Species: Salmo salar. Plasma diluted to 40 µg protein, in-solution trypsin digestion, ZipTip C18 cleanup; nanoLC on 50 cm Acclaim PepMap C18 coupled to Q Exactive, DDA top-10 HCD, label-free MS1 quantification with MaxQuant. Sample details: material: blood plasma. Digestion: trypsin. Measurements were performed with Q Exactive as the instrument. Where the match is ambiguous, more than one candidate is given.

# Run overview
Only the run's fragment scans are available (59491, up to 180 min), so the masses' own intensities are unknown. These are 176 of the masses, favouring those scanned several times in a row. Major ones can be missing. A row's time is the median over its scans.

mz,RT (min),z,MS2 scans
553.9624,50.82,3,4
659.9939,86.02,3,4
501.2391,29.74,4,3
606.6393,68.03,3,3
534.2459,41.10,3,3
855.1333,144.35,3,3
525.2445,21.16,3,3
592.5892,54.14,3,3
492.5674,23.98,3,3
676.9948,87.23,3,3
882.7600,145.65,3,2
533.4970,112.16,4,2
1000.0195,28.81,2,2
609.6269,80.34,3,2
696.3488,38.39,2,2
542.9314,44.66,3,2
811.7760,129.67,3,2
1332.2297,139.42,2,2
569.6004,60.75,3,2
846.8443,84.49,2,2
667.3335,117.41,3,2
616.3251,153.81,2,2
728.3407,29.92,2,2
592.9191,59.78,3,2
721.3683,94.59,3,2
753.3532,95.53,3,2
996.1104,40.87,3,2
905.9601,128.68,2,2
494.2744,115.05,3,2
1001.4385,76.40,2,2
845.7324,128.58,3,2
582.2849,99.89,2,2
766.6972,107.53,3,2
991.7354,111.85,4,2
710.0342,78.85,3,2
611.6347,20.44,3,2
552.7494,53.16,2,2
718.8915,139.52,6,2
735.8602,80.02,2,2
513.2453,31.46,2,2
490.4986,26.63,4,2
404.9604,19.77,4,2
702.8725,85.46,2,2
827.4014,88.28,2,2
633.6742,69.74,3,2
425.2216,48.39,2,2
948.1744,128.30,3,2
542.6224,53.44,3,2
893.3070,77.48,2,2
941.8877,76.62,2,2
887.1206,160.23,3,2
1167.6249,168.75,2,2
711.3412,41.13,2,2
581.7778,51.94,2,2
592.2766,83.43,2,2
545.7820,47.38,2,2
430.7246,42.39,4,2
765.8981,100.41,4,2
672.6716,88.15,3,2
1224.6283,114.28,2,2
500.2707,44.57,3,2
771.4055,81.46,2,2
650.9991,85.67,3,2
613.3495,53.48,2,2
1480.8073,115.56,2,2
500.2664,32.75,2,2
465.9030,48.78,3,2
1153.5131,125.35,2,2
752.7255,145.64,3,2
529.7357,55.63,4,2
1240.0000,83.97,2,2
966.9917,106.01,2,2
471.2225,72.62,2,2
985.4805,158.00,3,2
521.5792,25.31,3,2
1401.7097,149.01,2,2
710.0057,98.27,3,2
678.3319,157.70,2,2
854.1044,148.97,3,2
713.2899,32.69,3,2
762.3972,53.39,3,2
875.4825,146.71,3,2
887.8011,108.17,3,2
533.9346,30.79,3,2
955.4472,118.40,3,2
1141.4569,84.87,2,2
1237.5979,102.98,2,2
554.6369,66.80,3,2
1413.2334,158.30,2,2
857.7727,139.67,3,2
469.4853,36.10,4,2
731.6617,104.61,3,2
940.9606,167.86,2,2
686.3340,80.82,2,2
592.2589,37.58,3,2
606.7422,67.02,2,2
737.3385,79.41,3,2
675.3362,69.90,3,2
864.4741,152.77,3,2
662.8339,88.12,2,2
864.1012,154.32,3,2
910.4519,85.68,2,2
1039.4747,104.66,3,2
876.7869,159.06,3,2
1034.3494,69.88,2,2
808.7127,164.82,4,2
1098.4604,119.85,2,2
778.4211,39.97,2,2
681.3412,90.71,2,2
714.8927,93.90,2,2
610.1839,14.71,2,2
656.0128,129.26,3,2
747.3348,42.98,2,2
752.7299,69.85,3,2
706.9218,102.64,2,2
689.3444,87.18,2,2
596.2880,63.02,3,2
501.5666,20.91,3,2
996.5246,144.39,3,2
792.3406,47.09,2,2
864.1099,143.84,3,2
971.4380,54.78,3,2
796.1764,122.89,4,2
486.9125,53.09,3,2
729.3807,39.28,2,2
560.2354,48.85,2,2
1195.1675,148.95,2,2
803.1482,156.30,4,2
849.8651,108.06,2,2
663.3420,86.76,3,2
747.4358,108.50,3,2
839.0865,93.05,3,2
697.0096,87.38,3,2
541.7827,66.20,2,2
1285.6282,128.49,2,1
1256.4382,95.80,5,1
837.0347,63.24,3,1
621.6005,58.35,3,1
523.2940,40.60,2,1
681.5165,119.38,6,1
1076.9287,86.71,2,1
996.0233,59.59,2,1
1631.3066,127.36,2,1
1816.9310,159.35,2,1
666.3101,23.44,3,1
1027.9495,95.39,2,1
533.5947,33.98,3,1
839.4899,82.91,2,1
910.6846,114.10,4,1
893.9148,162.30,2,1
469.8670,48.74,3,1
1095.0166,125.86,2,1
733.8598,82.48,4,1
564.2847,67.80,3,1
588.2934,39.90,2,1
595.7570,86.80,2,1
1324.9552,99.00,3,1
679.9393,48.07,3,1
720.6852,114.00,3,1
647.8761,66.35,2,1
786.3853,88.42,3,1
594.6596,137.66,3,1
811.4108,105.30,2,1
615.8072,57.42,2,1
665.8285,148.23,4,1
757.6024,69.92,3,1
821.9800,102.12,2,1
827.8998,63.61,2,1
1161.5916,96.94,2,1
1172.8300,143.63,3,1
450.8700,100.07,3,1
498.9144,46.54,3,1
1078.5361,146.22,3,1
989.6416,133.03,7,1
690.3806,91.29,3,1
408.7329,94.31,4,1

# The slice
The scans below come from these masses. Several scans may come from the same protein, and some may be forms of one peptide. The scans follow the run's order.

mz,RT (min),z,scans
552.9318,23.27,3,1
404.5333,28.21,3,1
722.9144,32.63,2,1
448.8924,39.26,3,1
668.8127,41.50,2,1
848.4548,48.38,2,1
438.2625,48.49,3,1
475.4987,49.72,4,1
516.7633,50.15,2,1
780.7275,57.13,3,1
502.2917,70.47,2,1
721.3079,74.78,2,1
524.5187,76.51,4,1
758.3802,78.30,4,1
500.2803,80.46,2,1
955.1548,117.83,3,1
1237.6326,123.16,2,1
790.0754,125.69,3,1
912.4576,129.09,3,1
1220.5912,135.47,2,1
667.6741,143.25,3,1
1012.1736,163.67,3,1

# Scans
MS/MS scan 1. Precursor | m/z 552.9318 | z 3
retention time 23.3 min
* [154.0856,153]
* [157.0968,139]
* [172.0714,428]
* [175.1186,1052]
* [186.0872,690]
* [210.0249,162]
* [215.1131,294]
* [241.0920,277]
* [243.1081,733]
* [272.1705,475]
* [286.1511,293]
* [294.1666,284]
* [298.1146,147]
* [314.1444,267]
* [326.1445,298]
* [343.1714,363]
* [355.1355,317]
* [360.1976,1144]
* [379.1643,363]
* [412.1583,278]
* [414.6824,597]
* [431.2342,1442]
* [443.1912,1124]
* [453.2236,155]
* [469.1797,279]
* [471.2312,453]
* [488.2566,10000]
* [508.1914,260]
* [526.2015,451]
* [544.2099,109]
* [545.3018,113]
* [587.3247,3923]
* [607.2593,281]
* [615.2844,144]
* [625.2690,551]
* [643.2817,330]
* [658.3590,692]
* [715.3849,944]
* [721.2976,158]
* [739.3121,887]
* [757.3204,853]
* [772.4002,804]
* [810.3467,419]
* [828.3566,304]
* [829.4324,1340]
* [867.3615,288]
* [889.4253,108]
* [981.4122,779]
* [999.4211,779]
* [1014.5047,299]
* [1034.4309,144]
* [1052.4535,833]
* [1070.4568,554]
Assigned peaks:
y1 +R	175.1186
y3 +GQ	360.1976
y4 +A	431.2342
y5 +G	488.2566
y6 +V	587.3247
y6^2	294.1666
y7 +A	658.3590
y8 +G	715.3849
y9 +G	772.4002
y10 +G	829.4324
y13 +GGA	1014.5047
b3 +GGG	172.0714
b9	544.2099
b10 +V	643.2817
b12 +GG	757.3204
b13 +A	828.3566
b16 +GGG	999.4211
b17 +A	1070.4568
y2-17	286.1511
y3-17	343.1714
y5-17	471.2312
b4-18	241.0920
b5-18	298.1146
b6-18	355.1355
b7-18	412.1583
b8-18	469.1797
b9-18	526.2015
b10-18	625.2690
b12-18	739.3121
b13-18	810.3467
b14-18	867.3615
b16-18	981.4122
b17-18	1052.4535
a10	615.2844
int. GV	157.0968
int. GQ	186.0872
int. GGAG	243.1081
int. GAGQ	314.1444
Top candidate: GGGSGGGGGVGGAGGGAVGAGQR
Estimated confidence: confident, 99%
Source protein: Inter-alpha-trypsin inhibitor heavy chain H3 isoform X1 (LOC106583443, A0A1S3P657)

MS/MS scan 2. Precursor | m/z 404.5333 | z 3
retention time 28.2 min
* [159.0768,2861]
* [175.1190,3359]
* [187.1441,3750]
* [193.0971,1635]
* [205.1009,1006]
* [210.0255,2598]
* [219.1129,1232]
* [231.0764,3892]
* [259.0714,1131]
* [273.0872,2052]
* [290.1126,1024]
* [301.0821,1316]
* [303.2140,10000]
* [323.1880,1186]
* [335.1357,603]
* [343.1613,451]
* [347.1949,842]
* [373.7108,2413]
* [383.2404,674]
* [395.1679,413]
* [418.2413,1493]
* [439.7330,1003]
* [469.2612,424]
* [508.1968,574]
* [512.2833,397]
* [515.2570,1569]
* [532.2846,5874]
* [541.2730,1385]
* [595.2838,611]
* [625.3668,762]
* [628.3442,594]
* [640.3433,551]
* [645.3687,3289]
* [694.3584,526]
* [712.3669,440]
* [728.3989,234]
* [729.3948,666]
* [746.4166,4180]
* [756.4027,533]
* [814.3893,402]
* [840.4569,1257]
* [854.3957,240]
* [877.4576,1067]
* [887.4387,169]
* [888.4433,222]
Assigned peaks:
y1 +R	175.1190
y2 +K	303.2140
y3 +D	418.2413
y4 +N	532.2846
y5 +I	645.3687
y5^2	323.1880
y6 +T	746.4166
y6^2	373.7108
y7 +M	877.4576
b3 +NGY	335.1357
y4-17	515.2570
y5-17	628.3442
y6-18	728.3989
y6-17	729.3948
int. IND	343.1613
Top candidate: NGYMTINDKR
Estimated confidence: confident, 99%
Source protein: Beta-2-glycoprotein 1 (APOH, C0H7U1)

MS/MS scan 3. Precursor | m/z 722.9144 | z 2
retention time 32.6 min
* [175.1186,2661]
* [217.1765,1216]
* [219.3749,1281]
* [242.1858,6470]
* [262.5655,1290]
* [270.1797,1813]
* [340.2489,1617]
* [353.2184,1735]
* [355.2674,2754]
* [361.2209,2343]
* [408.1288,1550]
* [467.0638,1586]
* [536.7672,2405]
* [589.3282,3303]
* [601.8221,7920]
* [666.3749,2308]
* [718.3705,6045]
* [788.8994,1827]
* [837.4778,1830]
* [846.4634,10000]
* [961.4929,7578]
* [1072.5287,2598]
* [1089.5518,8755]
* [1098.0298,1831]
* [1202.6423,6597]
Assigned peaks:
y1 +R	175.1186
y3 +VS	361.2209
y5 +VE	589.3282
y6 +E	718.3705
y7 +K	846.4634
y8 +D	961.4929
y9 +Q	1089.5518
y10 +I	1202.6423
y10^2	601.8221
b2 +LK	242.1858
b3 +I	355.2674
y9-17	1072.5287
y9-17^2	536.7672
b7-18	837.4778
Top candidate: LKIQDKEVEVSR via the M+1 peak
Estimated confidence: confident, 99%
Source protein: Inter-alpha-trypsin inhibitor heavy chain H3 isoform X1 (LOC106583443, A0A1S3P657)

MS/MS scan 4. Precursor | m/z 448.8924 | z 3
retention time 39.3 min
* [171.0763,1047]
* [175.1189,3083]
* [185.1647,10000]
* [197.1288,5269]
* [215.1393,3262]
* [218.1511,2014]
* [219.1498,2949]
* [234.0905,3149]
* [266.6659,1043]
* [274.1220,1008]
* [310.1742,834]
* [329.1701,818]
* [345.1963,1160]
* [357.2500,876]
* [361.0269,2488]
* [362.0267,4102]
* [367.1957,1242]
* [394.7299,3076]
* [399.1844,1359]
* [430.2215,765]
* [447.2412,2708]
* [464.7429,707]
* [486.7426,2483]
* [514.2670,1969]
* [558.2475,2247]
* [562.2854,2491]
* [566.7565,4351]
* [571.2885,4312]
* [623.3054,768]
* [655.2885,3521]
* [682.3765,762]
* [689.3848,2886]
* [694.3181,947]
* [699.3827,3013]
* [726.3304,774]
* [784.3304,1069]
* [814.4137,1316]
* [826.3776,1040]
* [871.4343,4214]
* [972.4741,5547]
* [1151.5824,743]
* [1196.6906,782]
Assigned peaks:
y2 +YK	310.1742
y3 +G	367.1957
y4 +F	514.2670
y5 +G	571.2885
y6 +K	699.3827
y7 +D	814.4137
y8 +G	871.4343
y9 +T	972.4741
y9^2	486.7426
y10^2 +C[Carbamidomethyl]	566.7565
y11^2 +L	623.3054
y10-17^2	558.2475
a2	185.1647
a3	345.1963
int. LC[Carbamidomethyl]	274.1220
Top candidate: VLC[Carbamidomethyl]TGDKGFGYK
Estimated confidence: confident, 99%
Source protein: Peptidyl-prolyl cis-trans isomerase (ppia1, B5DG94)

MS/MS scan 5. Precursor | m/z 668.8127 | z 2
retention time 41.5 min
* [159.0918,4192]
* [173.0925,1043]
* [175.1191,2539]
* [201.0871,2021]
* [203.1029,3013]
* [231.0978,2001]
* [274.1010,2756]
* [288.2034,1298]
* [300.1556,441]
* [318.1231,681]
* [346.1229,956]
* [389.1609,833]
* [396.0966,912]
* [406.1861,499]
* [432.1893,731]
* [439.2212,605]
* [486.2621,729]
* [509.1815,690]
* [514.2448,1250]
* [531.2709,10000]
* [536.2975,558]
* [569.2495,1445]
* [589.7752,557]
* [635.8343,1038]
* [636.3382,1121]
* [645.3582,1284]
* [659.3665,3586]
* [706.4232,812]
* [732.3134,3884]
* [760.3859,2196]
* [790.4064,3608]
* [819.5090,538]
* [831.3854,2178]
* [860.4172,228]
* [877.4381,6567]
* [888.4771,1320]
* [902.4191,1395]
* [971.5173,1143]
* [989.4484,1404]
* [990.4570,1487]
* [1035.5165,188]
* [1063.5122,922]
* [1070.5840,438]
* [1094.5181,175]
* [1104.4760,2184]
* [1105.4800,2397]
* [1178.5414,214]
Assigned peaks:
y1 +R	175.1191
y4 +PVC[Carbamidomethyl]	531.2709
y5 +K	659.3665
y6 +M	790.4064
y7 +S	877.4381
y7^2	439.2212
y8 +W	1063.5122
y9 +D	1178.5414
y9^2	589.7752
b3 +TGD	274.1010
y2-17	318.1231
y4-17	514.2448
y7-17	860.4172
Imm-W	159.0918
Top candidate: TGDWSMKPVC[Carbamidomethyl]R
Estimated confidence: confident, 99%
Source protein: Beta-2-glycoprotein 1 (APOH, C0H7U1)
Likely co-fragmented peptide: TEDSAVYYC[Carbamidomethyl]AR, charge 2, m/z 667.79; its peaks: b2 231.0978, b3 346.1229, y3 406.1861, y4 569.2495, y5 732.3134, y6 831.3854, y7 902.4191, y8 989.4484, y9 1104.4760

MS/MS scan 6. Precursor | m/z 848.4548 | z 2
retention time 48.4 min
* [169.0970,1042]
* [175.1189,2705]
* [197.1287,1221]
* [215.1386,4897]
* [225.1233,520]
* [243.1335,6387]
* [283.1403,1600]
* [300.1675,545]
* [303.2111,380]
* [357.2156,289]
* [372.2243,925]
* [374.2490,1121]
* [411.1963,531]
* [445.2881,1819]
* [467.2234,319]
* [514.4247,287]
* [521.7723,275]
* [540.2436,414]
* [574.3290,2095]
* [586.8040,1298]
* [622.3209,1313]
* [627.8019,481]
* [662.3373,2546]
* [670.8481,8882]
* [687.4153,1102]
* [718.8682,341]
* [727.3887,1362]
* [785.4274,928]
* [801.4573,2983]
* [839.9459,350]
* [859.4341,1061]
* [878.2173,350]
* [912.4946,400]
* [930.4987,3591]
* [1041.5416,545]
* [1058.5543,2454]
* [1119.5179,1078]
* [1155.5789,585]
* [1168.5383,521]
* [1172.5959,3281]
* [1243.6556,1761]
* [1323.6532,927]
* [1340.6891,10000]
Assigned peaks:
y1 +R	175.1189
y2 +K	303.2111
y3 +A	374.2490
y4 +A	445.2881
y5 +E	574.3290
y6 +L	687.4153
y7 +N	801.4573
y8 +E	930.4987
y9 +Q	1058.5543
y10 +N	1172.5959
y10^2	586.8040
y11^2 +A	622.3209
y12 +P	1340.6891
y12^2	670.8481
y13^2 +L	727.3887
b2 +EL	243.1335
y8-18	912.4946
y9-17	1041.5416
y10-17	1155.5789
y12-17	1323.6532
y12-17^2	662.3373
b2-18	225.1233
a2	215.1386
precursor-17^2	839.9459
int. PA	169.0970
int. PAN	283.1403
int. PANQ	411.1963
int. PANQE	540.2436
Top candidate: ELLPANQENLEAAKR
Estimated confidence: confident, 99%
Source protein: Inter-alpha-trypsin inhibitor heavy chain H3 isoform X1 (LOC106583443, A0A1S3P657)

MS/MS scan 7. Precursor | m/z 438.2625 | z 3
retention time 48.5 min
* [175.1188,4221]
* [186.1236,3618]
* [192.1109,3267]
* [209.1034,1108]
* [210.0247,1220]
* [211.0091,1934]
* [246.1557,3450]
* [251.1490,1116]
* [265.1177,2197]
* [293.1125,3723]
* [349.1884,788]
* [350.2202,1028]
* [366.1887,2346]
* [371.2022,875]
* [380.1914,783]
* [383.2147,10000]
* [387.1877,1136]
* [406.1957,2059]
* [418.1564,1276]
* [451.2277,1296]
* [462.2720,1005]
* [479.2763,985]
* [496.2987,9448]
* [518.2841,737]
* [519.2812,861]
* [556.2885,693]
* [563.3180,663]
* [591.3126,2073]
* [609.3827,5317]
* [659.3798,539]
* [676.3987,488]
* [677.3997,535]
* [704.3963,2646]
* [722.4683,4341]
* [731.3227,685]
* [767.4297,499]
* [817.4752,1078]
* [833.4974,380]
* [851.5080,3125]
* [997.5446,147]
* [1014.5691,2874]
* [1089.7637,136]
Assigned peaks:
y1 +R	175.1188
y2 +A	246.1557
y3 +H	383.2147
y3^2	192.1109
y4 +I	496.2987
y5 +L	609.3827
y6 +L	722.4683
y7 +E	851.5080
y8 +Y	1014.5691
b4	462.2720
b5 +E	591.3126
b6 +L	704.3963
b7 +L	817.4752
y3-17	366.1887
y4-17	479.2763
y7-18	833.4974
y8-17	997.5446
y9-17^2	563.3180
a6	676.3987
int. GK	186.1236
int. HA	209.1034
int. IH	251.1490
int. YE-28	265.1177
int. YE	293.1125
int. GKY	349.1884
int. YEL	406.1957
int. YELL	519.2812
Top candidate: LGKYELLIHAR
Estimated confidence: confident, 99%
Source protein: Inter-alpha-trypsin inhibitor heavy chain H3 isoform X1 (LOC106583443, A0A1S3P657)

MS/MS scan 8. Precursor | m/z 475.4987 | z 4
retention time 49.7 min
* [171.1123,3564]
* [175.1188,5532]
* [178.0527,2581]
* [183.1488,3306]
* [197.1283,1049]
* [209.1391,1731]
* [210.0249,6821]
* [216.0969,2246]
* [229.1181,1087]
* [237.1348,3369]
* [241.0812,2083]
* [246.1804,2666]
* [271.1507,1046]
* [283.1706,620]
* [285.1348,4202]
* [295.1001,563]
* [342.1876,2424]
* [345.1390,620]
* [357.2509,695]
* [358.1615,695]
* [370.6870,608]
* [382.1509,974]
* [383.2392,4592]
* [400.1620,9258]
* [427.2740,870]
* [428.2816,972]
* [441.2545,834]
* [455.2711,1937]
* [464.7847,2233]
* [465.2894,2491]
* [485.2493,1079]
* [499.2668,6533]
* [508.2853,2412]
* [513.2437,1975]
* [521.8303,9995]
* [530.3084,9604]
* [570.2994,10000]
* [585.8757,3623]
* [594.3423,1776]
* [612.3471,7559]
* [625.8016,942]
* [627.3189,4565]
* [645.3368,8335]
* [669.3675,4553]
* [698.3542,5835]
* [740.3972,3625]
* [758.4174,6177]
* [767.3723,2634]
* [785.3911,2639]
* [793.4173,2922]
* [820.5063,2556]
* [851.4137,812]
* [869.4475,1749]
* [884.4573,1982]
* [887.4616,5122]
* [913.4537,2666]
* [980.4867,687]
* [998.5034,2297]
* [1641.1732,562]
Assigned peaks:
y2 +VK	246.1804
y3 +H	383.2392
y4 +F	530.3084
y5 +D	645.3368
y6 +I	758.4174
y7 +E	887.4616
b2 +VA	171.1123
b4 +NR	441.2545
b6 +ID	669.3675
b8 +QS	884.4573
y5-18	627.3189
y7-18	869.4475
int. ANR	342.1876
int. SQE	345.1390
int. EID	358.1615
int. DFH	400.1620
int. ANRI	455.2711
int. IDFH	513.2437
Top candidate: VANRIDQSQEIDFHVK
Estimated confidence: confident, 99%
Source protein: Inter-alpha-trypsin inhibitor heavy chain H3 isoform X1 (LOC106583443, A0A1S3P657)

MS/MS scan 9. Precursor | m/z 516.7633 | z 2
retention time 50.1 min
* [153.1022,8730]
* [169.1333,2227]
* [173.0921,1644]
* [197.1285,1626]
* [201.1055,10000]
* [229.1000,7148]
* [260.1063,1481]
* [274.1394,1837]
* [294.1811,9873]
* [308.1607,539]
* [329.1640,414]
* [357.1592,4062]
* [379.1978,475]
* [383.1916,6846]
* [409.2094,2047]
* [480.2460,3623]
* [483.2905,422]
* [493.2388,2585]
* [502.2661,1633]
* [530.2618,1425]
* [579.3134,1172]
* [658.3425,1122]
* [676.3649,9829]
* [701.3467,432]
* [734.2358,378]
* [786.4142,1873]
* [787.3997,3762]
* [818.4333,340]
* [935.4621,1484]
Assigned peaks:
y2 +FK	294.1811
y3 +D	409.2094
y4 +A	480.2460
y5 +V	579.3134
y6 +P	676.3649
y8 +MQ	935.4621
b2 +PM	229.1000
b3 +Q	357.1592
y7-18	786.4142
y7-17	787.3997
a2	201.1055
a3	329.1640
int. PV-28	169.1333
int. PV	197.1285
int. MQ	260.1063
int. PVAD	383.1916
int. PVADF	530.2618
Top candidate: PMQPVADFK
Estimated confidence: confident, 99%
Source protein: Inter-alpha-trypsin inhibitor heavy chain H3 isoform X1 (LOC106583443, A0A1S3P657)

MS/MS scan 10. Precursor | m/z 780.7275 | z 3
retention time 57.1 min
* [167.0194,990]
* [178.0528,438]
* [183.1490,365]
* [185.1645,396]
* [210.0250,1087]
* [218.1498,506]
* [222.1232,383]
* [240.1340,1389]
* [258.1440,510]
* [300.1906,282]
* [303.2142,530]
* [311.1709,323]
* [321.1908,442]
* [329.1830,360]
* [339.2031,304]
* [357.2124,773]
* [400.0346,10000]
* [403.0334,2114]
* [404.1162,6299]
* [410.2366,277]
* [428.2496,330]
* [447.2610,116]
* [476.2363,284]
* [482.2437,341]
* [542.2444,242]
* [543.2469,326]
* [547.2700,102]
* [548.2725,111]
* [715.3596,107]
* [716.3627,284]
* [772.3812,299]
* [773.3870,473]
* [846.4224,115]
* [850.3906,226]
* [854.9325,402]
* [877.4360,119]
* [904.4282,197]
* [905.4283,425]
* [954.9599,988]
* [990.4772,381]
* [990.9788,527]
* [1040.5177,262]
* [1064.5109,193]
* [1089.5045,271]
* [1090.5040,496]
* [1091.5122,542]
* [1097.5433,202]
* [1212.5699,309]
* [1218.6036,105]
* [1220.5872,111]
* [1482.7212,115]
Assigned peaks:
y2 +KR	303.2142
y8	1040.5177
y9 +G	1097.5433
y10 +N[Deamidated]	1212.5699
y15^2	854.9325
y19^2	1064.5109
y15-17^2	846.4224
a2	185.1645
Top candidate: LVTC[Carbamidomethyl]SAPTGIKN[Deamidated]GYMTINDKR
Estimated confidence: fairly confident, 90%
Source protein: Beta-2-glycoprotein 1 (APOH, C0H7U1)

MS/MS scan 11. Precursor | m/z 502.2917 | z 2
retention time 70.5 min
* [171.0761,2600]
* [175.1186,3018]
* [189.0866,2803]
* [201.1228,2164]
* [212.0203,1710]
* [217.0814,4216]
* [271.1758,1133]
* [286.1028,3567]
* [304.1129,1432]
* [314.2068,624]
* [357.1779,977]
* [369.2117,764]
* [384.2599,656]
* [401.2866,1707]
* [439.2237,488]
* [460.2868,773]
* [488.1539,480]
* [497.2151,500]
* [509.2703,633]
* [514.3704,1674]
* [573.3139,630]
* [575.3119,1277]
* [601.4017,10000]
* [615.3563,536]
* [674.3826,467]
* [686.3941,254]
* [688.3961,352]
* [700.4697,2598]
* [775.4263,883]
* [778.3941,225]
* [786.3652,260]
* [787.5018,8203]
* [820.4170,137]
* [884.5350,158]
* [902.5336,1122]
Assigned peaks:
y1 +R	175.1186
y3 +IL	401.2866
y4 +L	514.3704
y5 +S	601.4017
y6 +V	700.4697
y7 +S	787.5018
y8 +D	902.5336
b2 +TD	217.0814
b3 +S	304.1129
y2-17	271.1758
y3-17	384.2599
b3-18	286.1028
a2	189.0866
int. SL	201.1228
int. SLI	314.2068
Top candidate: TDSVSLILR
Estimated confidence: confident, 99%
Source protein: Inter-alpha-trypsin inhibitor heavy chain H3 isoform X1 (LOC106583443, A0A1S3P657)

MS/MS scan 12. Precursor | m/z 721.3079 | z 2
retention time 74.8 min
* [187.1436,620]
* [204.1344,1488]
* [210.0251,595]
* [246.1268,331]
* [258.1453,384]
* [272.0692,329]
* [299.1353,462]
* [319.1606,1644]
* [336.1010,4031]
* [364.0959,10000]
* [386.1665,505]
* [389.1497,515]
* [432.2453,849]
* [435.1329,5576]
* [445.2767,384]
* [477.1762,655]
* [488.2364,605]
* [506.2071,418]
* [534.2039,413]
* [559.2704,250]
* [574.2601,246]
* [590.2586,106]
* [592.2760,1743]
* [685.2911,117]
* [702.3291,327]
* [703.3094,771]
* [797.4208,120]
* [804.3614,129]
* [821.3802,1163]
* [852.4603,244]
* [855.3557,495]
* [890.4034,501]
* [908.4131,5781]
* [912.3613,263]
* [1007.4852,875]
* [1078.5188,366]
Assigned peaks:
y2 +GK	204.1344
y3 +D	319.1606
y4 +I	432.2453
y5 +C[Carbamidomethyl]	592.2760
y7 +TQ	821.3802
y8 +S	908.4131
y9 +V	1007.4852
y10 +A	1078.5188
b3 +C[Pyro-carbamidomethyl]GY	364.0959
b4 +A	435.1329
b5 +V	534.2039
y5-18	574.2601
y6-18	702.3291
y6-17	703.3094
y7-17	804.3614
y8-18	890.4034
a3	336.1010
a5	506.2071
int. AVS	258.1453
int. C[Carbamidomethyl]ID	389.1497
int. STQC[Carbamidomethyl]	477.1762
Top candidate: C[Pyro-carbamidomethyl]GYAVSTQC[Carbamidomethyl]IDGK
Estimated confidence: leaning, 70%
Source protein: Beta-2-glycoprotein 1 (APOH, C0H7U1), if the peptide is right

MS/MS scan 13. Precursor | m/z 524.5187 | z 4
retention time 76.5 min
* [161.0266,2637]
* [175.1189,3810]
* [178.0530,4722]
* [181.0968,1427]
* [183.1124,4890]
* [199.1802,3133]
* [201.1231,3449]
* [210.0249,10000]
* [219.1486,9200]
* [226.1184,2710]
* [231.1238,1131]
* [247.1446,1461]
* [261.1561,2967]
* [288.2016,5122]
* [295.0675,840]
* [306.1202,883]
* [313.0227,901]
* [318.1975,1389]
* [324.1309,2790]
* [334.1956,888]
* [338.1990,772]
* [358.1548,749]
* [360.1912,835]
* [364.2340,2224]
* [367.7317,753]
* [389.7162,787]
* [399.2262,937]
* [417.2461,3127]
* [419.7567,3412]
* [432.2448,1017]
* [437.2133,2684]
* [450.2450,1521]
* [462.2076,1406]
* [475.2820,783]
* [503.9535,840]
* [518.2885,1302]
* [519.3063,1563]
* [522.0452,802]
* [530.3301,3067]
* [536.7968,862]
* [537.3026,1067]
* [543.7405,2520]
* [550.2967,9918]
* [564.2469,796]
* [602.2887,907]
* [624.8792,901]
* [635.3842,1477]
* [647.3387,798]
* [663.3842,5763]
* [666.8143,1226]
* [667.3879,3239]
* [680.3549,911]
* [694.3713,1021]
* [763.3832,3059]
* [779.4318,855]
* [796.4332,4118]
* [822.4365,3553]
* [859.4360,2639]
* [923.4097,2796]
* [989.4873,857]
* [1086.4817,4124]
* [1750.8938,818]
Assigned peaks:
y2 +NK	261.1561
y4 +KE	518.2885
y8	1086.4817
y8^2	543.7405
y10^2 +FV	666.8143
b3 +ILH	364.2340
b5 +AD	550.2967
b6 +I	663.3842
a2	199.1802
a6	635.3842
int. HAD	324.1309
int. ADIV	399.2262
int. LHAD	437.2133
Top candidate: ILHADIVFVFC[Carbamidomethyl]M[Oxidation]NKENK via the M+1 peak
Estimated confidence: fairly confident, 90%
Source protein: Beta-2-glycoprotein 1 (APOH, C0H7U1)

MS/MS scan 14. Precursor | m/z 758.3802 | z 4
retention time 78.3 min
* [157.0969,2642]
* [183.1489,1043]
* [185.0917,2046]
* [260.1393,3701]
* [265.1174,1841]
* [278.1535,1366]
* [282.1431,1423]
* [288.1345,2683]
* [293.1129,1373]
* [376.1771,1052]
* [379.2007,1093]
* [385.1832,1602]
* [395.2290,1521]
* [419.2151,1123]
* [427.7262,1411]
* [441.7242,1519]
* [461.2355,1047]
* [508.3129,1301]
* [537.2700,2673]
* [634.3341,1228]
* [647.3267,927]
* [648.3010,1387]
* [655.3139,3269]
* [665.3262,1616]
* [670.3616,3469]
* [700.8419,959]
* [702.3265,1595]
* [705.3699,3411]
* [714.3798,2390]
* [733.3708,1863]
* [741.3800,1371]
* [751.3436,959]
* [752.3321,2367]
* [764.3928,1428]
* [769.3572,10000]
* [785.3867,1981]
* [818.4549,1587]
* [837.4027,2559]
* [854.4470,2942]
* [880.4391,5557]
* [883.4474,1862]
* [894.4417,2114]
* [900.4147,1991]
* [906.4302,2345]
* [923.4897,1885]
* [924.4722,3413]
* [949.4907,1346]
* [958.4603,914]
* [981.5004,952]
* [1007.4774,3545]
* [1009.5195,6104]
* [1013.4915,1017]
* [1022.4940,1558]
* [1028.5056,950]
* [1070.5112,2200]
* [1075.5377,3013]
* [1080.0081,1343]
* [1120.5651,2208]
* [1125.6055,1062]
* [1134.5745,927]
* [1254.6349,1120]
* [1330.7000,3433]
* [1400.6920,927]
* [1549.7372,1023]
Assigned peaks:
y2 +MK	278.1535
y3 +T	379.2007
y5 +GT	537.2700
y6 +Q	665.3262
y7 +V	764.3928
y9 +EE	1022.4940
y14	1549.7372
y17^2 +AAR	924.4722
y19^2 +GI	1009.5195
b6	655.3139
b7 +N	769.3572
b7^2	385.1832
b8^2 +I	441.7242
b9 +M	1013.4915
b10 +G	1070.5112
b12 +IA	1254.6349
b14^2 +AR	741.3800
b18^2	923.4897
b19^3 +Y	670.3616
y6-18	647.3267
y6-17	648.3010
y16-17^2	880.4391
b7-18	751.3436
b7-17	752.3321
b7-18^2	376.1771
int. YE-28	265.1174
int. YE	293.1129
Top candidate: QRPTGDNIMGIAARPPVAYEEVQGTTMK
Estimated confidence: fairly confident, 90%
Source protein: Inter-alpha-trypsin inhibitor heavy chain H3 isoform X1 (LOC106583443, A0A1S3P657)

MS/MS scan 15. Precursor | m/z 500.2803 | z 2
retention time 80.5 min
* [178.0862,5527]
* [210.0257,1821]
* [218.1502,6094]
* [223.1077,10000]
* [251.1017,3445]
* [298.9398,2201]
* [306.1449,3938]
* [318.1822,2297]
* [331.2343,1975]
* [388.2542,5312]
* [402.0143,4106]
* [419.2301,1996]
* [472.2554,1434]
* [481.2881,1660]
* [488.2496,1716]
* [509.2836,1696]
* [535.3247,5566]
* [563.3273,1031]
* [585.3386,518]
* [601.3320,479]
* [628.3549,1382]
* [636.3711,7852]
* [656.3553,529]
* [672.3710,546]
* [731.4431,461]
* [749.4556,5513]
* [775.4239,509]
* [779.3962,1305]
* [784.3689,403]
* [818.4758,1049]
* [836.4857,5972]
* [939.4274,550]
Assigned peaks:
y2 +AK	218.1502
y3 +L	331.2343
y4 +G	388.2542
y5 +F	535.3247
y6 +T	636.3711
y7 +L	749.4556
y8 +S	836.4857
b2 +YS	251.1017
y7-18	731.4431
y8-18	818.4758
a2	223.1077
int. TFG	306.1449
int. FGL	318.1822
int. LTFG	419.2301
Top candidate: YSLTFGLAK
Estimated confidence: confident, 99%
Source protein: CD44 antigen (LOC106561308, A0A1S3KPF0)

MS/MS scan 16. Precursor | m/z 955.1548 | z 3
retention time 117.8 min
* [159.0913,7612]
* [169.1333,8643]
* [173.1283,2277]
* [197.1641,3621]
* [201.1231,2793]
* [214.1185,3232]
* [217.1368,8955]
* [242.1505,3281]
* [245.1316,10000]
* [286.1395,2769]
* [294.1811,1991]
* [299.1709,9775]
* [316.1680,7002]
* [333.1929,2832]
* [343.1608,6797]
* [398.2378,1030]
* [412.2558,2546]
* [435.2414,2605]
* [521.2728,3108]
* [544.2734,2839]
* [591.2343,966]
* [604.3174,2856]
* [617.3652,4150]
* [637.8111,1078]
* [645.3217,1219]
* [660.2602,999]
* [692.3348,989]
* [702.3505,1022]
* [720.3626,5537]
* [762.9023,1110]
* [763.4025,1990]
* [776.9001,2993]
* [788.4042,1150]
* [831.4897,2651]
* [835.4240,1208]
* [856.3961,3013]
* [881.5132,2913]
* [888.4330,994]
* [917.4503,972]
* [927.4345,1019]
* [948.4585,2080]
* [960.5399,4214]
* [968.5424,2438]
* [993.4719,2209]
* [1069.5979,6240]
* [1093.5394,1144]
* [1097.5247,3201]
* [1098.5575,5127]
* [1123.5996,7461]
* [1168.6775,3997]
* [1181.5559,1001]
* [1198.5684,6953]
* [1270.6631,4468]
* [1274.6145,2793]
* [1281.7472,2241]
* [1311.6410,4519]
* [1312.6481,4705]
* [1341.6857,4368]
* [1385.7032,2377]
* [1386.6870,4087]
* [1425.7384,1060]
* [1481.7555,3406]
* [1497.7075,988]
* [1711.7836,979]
Assigned peaks:
y2 +WK	333.1929
y4 +ST	521.2728
y7 +NTV	835.4240
y9 +FD	1097.5247
y10 +T	1198.5684
y11 +I	1311.6410
y13 +GL	1481.7555
b10	1098.5575
b13^2 +HFG	720.3626
b14^2 +L	776.9001
y2-17	316.1680
y10-17	1181.5559
b3-18^2	169.1333
int. LGD	286.1395
Imm-W	159.0913
y11 M+1	1312.6481
Top candidate: KILGDLVEDDHFGLITFDNTVSTWK
Estimated confidence: fairly confident, 90%
Source protein: Inter-alpha-trypsin inhibitor heavy chain H3 isoform X1 (LOC106583443, A0A1S3P657)

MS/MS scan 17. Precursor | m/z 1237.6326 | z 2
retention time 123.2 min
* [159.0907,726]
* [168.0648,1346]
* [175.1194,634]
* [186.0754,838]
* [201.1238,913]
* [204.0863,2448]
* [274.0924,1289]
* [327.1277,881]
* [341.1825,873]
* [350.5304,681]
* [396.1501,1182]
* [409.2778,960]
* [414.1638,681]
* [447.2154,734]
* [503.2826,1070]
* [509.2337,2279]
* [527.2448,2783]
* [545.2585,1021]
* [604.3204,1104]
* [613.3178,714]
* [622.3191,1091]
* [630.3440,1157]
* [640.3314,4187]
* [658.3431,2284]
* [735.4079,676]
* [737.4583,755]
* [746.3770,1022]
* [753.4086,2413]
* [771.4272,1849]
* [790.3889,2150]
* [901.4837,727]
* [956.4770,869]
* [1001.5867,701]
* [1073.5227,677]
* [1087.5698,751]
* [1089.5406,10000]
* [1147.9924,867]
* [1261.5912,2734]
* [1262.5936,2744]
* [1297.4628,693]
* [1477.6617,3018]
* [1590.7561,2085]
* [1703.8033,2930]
Assigned peaks:
y4	503.2826
y5 +T	604.3204
y7 +GE	790.3889
y10 +PTT	1089.5406
y12 +GD	1261.5912
y14 +TD	1477.6617
y15 +L	1590.7561
y16 +L	1703.8033
b6	545.2585
b7 +L	658.3431
b8 +I	771.4272
b4-18	327.1277
b5-18	414.1638
b6-18	527.2448
b7-18	640.3314
b8-18	753.4086
a7	630.3440
int. SL	201.1238
y12 M+1	1262.5936
Top candidate: EGSASLLILLTDGDPTTGETNLEK
Estimated confidence: fairly confident, 90%
Source protein: Inter-alpha-trypsin inhibitor heavy chain H3 isoform X1 (LOC106583443, A0A1S3P657)

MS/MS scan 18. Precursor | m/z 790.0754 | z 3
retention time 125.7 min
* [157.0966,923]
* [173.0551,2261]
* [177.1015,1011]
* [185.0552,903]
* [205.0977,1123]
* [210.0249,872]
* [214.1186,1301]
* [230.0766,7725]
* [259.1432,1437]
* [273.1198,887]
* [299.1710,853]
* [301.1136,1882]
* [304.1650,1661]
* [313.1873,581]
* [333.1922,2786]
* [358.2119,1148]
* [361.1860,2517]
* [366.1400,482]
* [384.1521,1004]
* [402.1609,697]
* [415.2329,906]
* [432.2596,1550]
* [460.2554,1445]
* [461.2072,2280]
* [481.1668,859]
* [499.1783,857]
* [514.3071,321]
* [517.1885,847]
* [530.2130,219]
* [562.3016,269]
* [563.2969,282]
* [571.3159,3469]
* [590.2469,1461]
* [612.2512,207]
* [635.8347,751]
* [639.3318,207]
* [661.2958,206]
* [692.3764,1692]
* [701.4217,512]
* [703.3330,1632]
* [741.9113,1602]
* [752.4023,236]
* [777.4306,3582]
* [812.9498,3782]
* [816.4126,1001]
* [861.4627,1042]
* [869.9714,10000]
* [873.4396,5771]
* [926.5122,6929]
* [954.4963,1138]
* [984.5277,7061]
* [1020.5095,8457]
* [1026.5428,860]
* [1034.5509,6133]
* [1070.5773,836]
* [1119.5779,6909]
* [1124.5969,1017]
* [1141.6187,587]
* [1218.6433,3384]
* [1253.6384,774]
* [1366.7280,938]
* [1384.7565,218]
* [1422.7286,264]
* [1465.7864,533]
Assigned peaks:
y10	1141.6187
y10^2	571.3159
y11^2 +E	635.8347
y12^2 +L	692.3764
y13^2 +V	741.9113
y14^2 +A	777.4306
y15^2 +A	812.9498
y16^2 +N	869.9714
y17^2 +I	926.5122
y19^2 +TD	1034.5509
b2 +DG	173.0551
b3 +G	230.0766
b4 +A	301.1136
b5 +T	402.1609
b6 +D	517.1885
y5-17	639.3318
y8-17	954.4963
y10-17	1124.5969
y11-17	1253.6384
y12-17	1366.7280
y13-17	1465.7864
y16-17^2	861.4627
b5-18	384.1521
b6-18	499.1783
a4	273.1198
int. INA	299.1710
Top candidate: DGGATDINAAVLEGIAMLNRNPR
Estimated confidence: confident, 99%
Source protein: Inter-alpha-trypsin inhibitor heavy chain H3 isoform X1 (LOC106583443, A0A1S3P657)
Likely co-fragmented peptide: GVGFVVFGLIEGNDR, charge 2, m/z 789.92; its peaks: b2 157.0966, b3 214.1186, b4 361.1860, b5 460.2554, y4 461.2072, y5 590.2469, y6 703.3330, y8 873.4396, y9 1020.5095, y10 1119.5779, y11 1218.6433, y13 1422.7286

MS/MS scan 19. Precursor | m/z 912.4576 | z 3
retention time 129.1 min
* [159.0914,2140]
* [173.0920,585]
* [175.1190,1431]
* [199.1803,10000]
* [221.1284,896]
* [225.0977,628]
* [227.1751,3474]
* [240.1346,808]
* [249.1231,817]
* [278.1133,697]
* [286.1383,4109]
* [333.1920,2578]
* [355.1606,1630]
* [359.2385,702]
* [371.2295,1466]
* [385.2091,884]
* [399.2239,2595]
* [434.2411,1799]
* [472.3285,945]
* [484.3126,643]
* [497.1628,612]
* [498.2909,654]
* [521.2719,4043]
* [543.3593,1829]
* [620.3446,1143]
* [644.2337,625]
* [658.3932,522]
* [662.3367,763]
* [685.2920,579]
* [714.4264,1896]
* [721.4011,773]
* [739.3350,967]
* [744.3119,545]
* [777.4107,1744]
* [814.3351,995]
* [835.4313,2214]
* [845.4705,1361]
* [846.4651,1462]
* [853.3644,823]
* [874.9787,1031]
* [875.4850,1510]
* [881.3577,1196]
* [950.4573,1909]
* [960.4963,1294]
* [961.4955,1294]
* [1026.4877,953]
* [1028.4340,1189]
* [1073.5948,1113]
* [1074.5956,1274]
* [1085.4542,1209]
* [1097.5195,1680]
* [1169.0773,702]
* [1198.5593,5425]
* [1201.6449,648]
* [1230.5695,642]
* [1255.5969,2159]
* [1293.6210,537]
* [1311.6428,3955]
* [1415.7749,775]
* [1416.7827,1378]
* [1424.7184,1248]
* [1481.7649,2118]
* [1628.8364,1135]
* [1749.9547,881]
Against scan 16, this peptide measures about 128.09 Da lighter. Shared peaks include scan 16's y2, y4, y7, y9, y10 and y13.
Assigned peaks:
y2 +WK	333.1920
y3 +T	434.2411
y4 +S	521.2719
y5 +V	620.3446
y7 +NT	835.4313
y8 +D	950.4573
y9 +F	1097.5195
y10 +T	1198.5593
y13 +GLI	1481.7649
y14 +F	1628.8364
y20^2	1169.0773
b2 +IL	227.1751
b4 +GD	399.2239
b13	1424.7184
b12-18	1293.6210
a2	199.1803
a4	371.2295
int. TF-28	221.1284
int. TF	249.1231
int. LGD	286.1383
int. GDLV	385.2091
int. EDDH	497.1628
Imm-W	159.0914
Top candidate: ILGDLVEDDHFGLITFDNTVSTWK
Estimated confidence: confident, 99%
Source protein: Inter-alpha-trypsin inhibitor heavy chain H3 isoform X1 (LOC106583443, A0A1S3P657)

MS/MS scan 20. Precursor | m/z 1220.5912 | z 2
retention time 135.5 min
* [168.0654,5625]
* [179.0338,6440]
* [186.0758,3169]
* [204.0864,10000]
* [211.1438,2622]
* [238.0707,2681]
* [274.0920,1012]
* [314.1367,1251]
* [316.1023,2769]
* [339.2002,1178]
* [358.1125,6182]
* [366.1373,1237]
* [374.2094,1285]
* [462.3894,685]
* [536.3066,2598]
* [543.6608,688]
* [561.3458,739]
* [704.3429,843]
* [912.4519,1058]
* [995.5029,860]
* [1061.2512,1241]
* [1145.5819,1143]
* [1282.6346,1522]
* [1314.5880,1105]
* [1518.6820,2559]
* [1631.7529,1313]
Assigned peaks:
y4	536.3066
y7 +NFD	912.4519
y11	1314.5880
y13 +GF	1518.6820
y14 +L	1631.7529
Top candidate: KFPLYC[Carbamidomethyl]LGFGMDVNFDFLEK
Estimated confidence: fairly confident, 90%
Source protein: Inter-alpha-trypsin inhibitor heavy chain H3 isoform X1 (LOC106583443, A0A1S3P657)

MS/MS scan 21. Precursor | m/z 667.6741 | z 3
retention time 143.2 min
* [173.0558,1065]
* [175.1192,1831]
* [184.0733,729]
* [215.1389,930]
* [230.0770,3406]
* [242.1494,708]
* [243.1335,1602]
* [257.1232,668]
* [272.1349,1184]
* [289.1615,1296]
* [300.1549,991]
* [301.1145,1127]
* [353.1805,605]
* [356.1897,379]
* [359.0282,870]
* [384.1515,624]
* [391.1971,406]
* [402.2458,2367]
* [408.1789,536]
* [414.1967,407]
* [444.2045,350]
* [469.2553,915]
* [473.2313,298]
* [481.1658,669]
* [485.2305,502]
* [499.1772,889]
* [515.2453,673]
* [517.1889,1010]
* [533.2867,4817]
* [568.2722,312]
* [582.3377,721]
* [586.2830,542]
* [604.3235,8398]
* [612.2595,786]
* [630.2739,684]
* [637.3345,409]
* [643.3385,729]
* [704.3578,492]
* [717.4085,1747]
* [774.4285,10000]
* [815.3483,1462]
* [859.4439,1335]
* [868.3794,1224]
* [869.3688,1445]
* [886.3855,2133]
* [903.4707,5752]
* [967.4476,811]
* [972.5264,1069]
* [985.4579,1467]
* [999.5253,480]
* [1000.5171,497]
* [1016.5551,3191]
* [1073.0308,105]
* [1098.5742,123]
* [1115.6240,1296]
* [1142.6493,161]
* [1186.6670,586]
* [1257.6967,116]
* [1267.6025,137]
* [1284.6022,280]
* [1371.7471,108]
Compared with scan 18, this peptide measures about 367.20 Da lighter. Recurring here: scan 18's b2, b3, b4 and b6. Moved by the same mass: that scan's y10 to 774.4285 (y7 here).
Assigned peaks:
y1 +R	175.1192
y2 +N	289.1615
y3 +L	402.2458
y4 +M	533.2867
y5 +A	604.3235
y6 +I	717.4085
y7 +G	774.4285
y8 +E	903.4707
y9 +L	1016.5551
y10 +V	1115.6240
y11 +A	1186.6670
y12 +A	1257.6967
y13 +N	1371.7471
b2 +DG	173.0558
b3 +G	230.0770
b4 +A	301.1145
b6 +TD	517.1889
b7 +I	630.2739
b9 +NA	815.3483
b10 +A	886.3855
b11 +V	985.4579
b14 +LEG	1284.6022
y2-17	272.1349
y9-17	999.5253
b5-18	384.1515
b6-18	499.1772
b7-18	612.2595
b10-18	868.3794
b10-17	869.3688
b11-18	967.4476
int. LE-28	215.1389
int. AAV	242.1494
int. LE	243.1335
int. NAA	257.1232
int. LEG	300.1549
int. NAAV	356.1897
int. DINA	414.1967
Top candidate: DGGATDINAAVLEGIAMLNR
Estimated confidence: confident, 99%
Source protein: Inter-alpha-trypsin inhibitor heavy chain H3 isoform X1 (LOC106583443, A0A1S3P657)

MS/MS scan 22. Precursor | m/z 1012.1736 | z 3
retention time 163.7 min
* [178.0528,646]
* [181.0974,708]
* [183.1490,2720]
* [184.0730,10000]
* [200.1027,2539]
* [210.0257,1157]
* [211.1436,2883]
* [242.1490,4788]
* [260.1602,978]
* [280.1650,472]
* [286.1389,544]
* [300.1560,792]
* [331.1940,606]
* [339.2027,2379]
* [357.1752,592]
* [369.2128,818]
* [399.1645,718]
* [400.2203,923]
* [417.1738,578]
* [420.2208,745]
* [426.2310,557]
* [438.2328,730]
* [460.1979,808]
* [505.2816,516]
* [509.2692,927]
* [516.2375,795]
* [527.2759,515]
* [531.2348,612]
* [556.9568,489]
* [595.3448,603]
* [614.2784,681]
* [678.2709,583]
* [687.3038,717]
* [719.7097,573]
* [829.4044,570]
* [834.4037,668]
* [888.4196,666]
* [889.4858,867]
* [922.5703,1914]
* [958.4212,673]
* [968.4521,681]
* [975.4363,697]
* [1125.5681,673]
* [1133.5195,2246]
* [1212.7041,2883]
Assigned peaks:
y2 +QL	260.1602
y3 +A	331.1940
b4	357.1752
b6 +VA	527.2759
b7 +C[Carbamidomethyl]	687.3038
b10 +WLM[Oxidation]	1133.5195
y2-18	242.1490
b5-18	438.2328
b6-18	509.2692
b9-18	968.4521
Top candidate: SAPTVAC[Carbamidomethyl]WLM[Oxidation]PLQSALQGELADFTVAQL via the M+1 peak
Estimated confidence: tentative, 55%
Source protein: Inter-alpha-trypsin inhibitor heavy chain H3 isoform X1 (LOC106583443, A0A1S3P657), if the peptide is right

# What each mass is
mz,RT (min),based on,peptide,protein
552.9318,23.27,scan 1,GGGSGGGGGVGGAGGGAVGAGQR,Inter-alpha-trypsin inhibitor heavy chain H3 isoform X1 (A0A1S3P657)
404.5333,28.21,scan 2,NGYMTINDKR,APOH
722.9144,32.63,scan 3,LKIQDKEVEVSR via the M+1 peak,Inter-alpha-trypsin inhibitor heavy chain H3 isoform X1 (A0A1S3P657)
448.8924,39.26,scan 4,VLC[Carbamidomethyl]TGDKGFGYK,ppia1
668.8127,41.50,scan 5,TGDWSMKPVC[Carbamidomethyl]R,APOH
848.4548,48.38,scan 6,ELLPANQENLEAAKR,Inter-alpha-trypsin inhibitor heavy chain H3 isoform X1 (A0A1S3P657)
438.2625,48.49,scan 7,LGKYELLIHAR,Inter-alpha-trypsin inhibitor heavy chain H3 isoform X1 (A0A1S3P657)
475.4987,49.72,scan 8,VANRIDQSQEIDFHVK,Inter-alpha-trypsin inhibitor heavy chain H3 isoform X1 (A0A1S3P657)
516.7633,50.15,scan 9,PMQPVADFK,Inter-alpha-trypsin inhibitor heavy chain H3 isoform X1 (A0A1S3P657)
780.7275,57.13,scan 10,LVTC[Carbamidomethyl]SAPTGIKN[Deamidated]GYMTINDKR,APOH
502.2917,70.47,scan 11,TDSVSLILR,Inter-alpha-trypsin inhibitor heavy chain H3 isoform X1 (A0A1S3P657)
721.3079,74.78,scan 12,C[Pyro-carbamidomethyl]GYAVSTQC[Carbamidomethyl]IDGK (uncertain),"APOH, if the peptide is right"
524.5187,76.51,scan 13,ILHADIVFVFC[Carbamidomethyl]M[Oxidation]NKENK via the M+1 peak,APOH
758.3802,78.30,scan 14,QRPTGDNIMGIAARPPVAYEEVQGTTMK,Inter-alpha-trypsin inhibitor heavy chain H3 isoform X1 (A0A1S3P657)
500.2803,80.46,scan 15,YSLTFGLAK,CD44 antigen (A0A1S3KPF0)
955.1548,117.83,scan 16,KILGDLVEDDHFGLITFDNTVSTWK,Inter-alpha-trypsin inhibitor heavy chain H3 isoform X1 (A0A1S3P657)
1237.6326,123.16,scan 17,EGSASLLILLTDGDPTTGETNLEK,Inter-alpha-trypsin inhibitor heavy chain H3 isoform X1 (A0A1S3P657)
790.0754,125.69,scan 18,DGGATDINAAVLEGIAMLNRNPR,Inter-alpha-trypsin inhibitor heavy chain H3 isoform X1 (A0A1S3P657)
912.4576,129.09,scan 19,ILGDLVEDDHFGLITFDNTVSTWK,Inter-alpha-trypsin inhibitor heavy chain H3 isoform X1 (A0A1S3P657)
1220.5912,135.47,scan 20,KFPLYC[Carbamidomethyl]LGFGMDVNFDFLEK,Inter-alpha-trypsin inhibitor heavy chain H3 isoform X1 (A0A1S3P657)
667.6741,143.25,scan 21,DGGATDINAAVLEGIAMLNR,Inter-alpha-trypsin inhibitor heavy chain H3 isoform X1 (A0A1S3P657)
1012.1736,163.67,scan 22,SAPTVAC[Carbamidomethyl]WLM[Oxidation]PLQSALQGELADFTVAQL via the M+1 peak (uncertain),"Inter-alpha-trypsin inhibitor heavy chain H3 isoform X1 (A0A1S3P657), if the peptide is right"

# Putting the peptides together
- Scans 1, 3, 6, 7, 8, 9, 11, 14, 16, 17, 18, 19, 20 and 21: 14 peptides of Inter-alpha-trypsin inhibitor heavy chain H3 isoform X1 (LOC106583443, A0A1S3P657). These scans cover residues 54-69, 151-170, 296-320, 322-336, 343-389, 401-420, 663-685, 813-821 and 853-892 of its 929 residues. Scan 22 may belong here too.
- Scans 2, 5, 10 and 13: 4 peptides of Beta-2-glycoprotein 1 (APOH, C0H7U1). These scans cover residues 204-224, 253-263 and 292-308 of its 350 residues. Scan 12 may belong here too.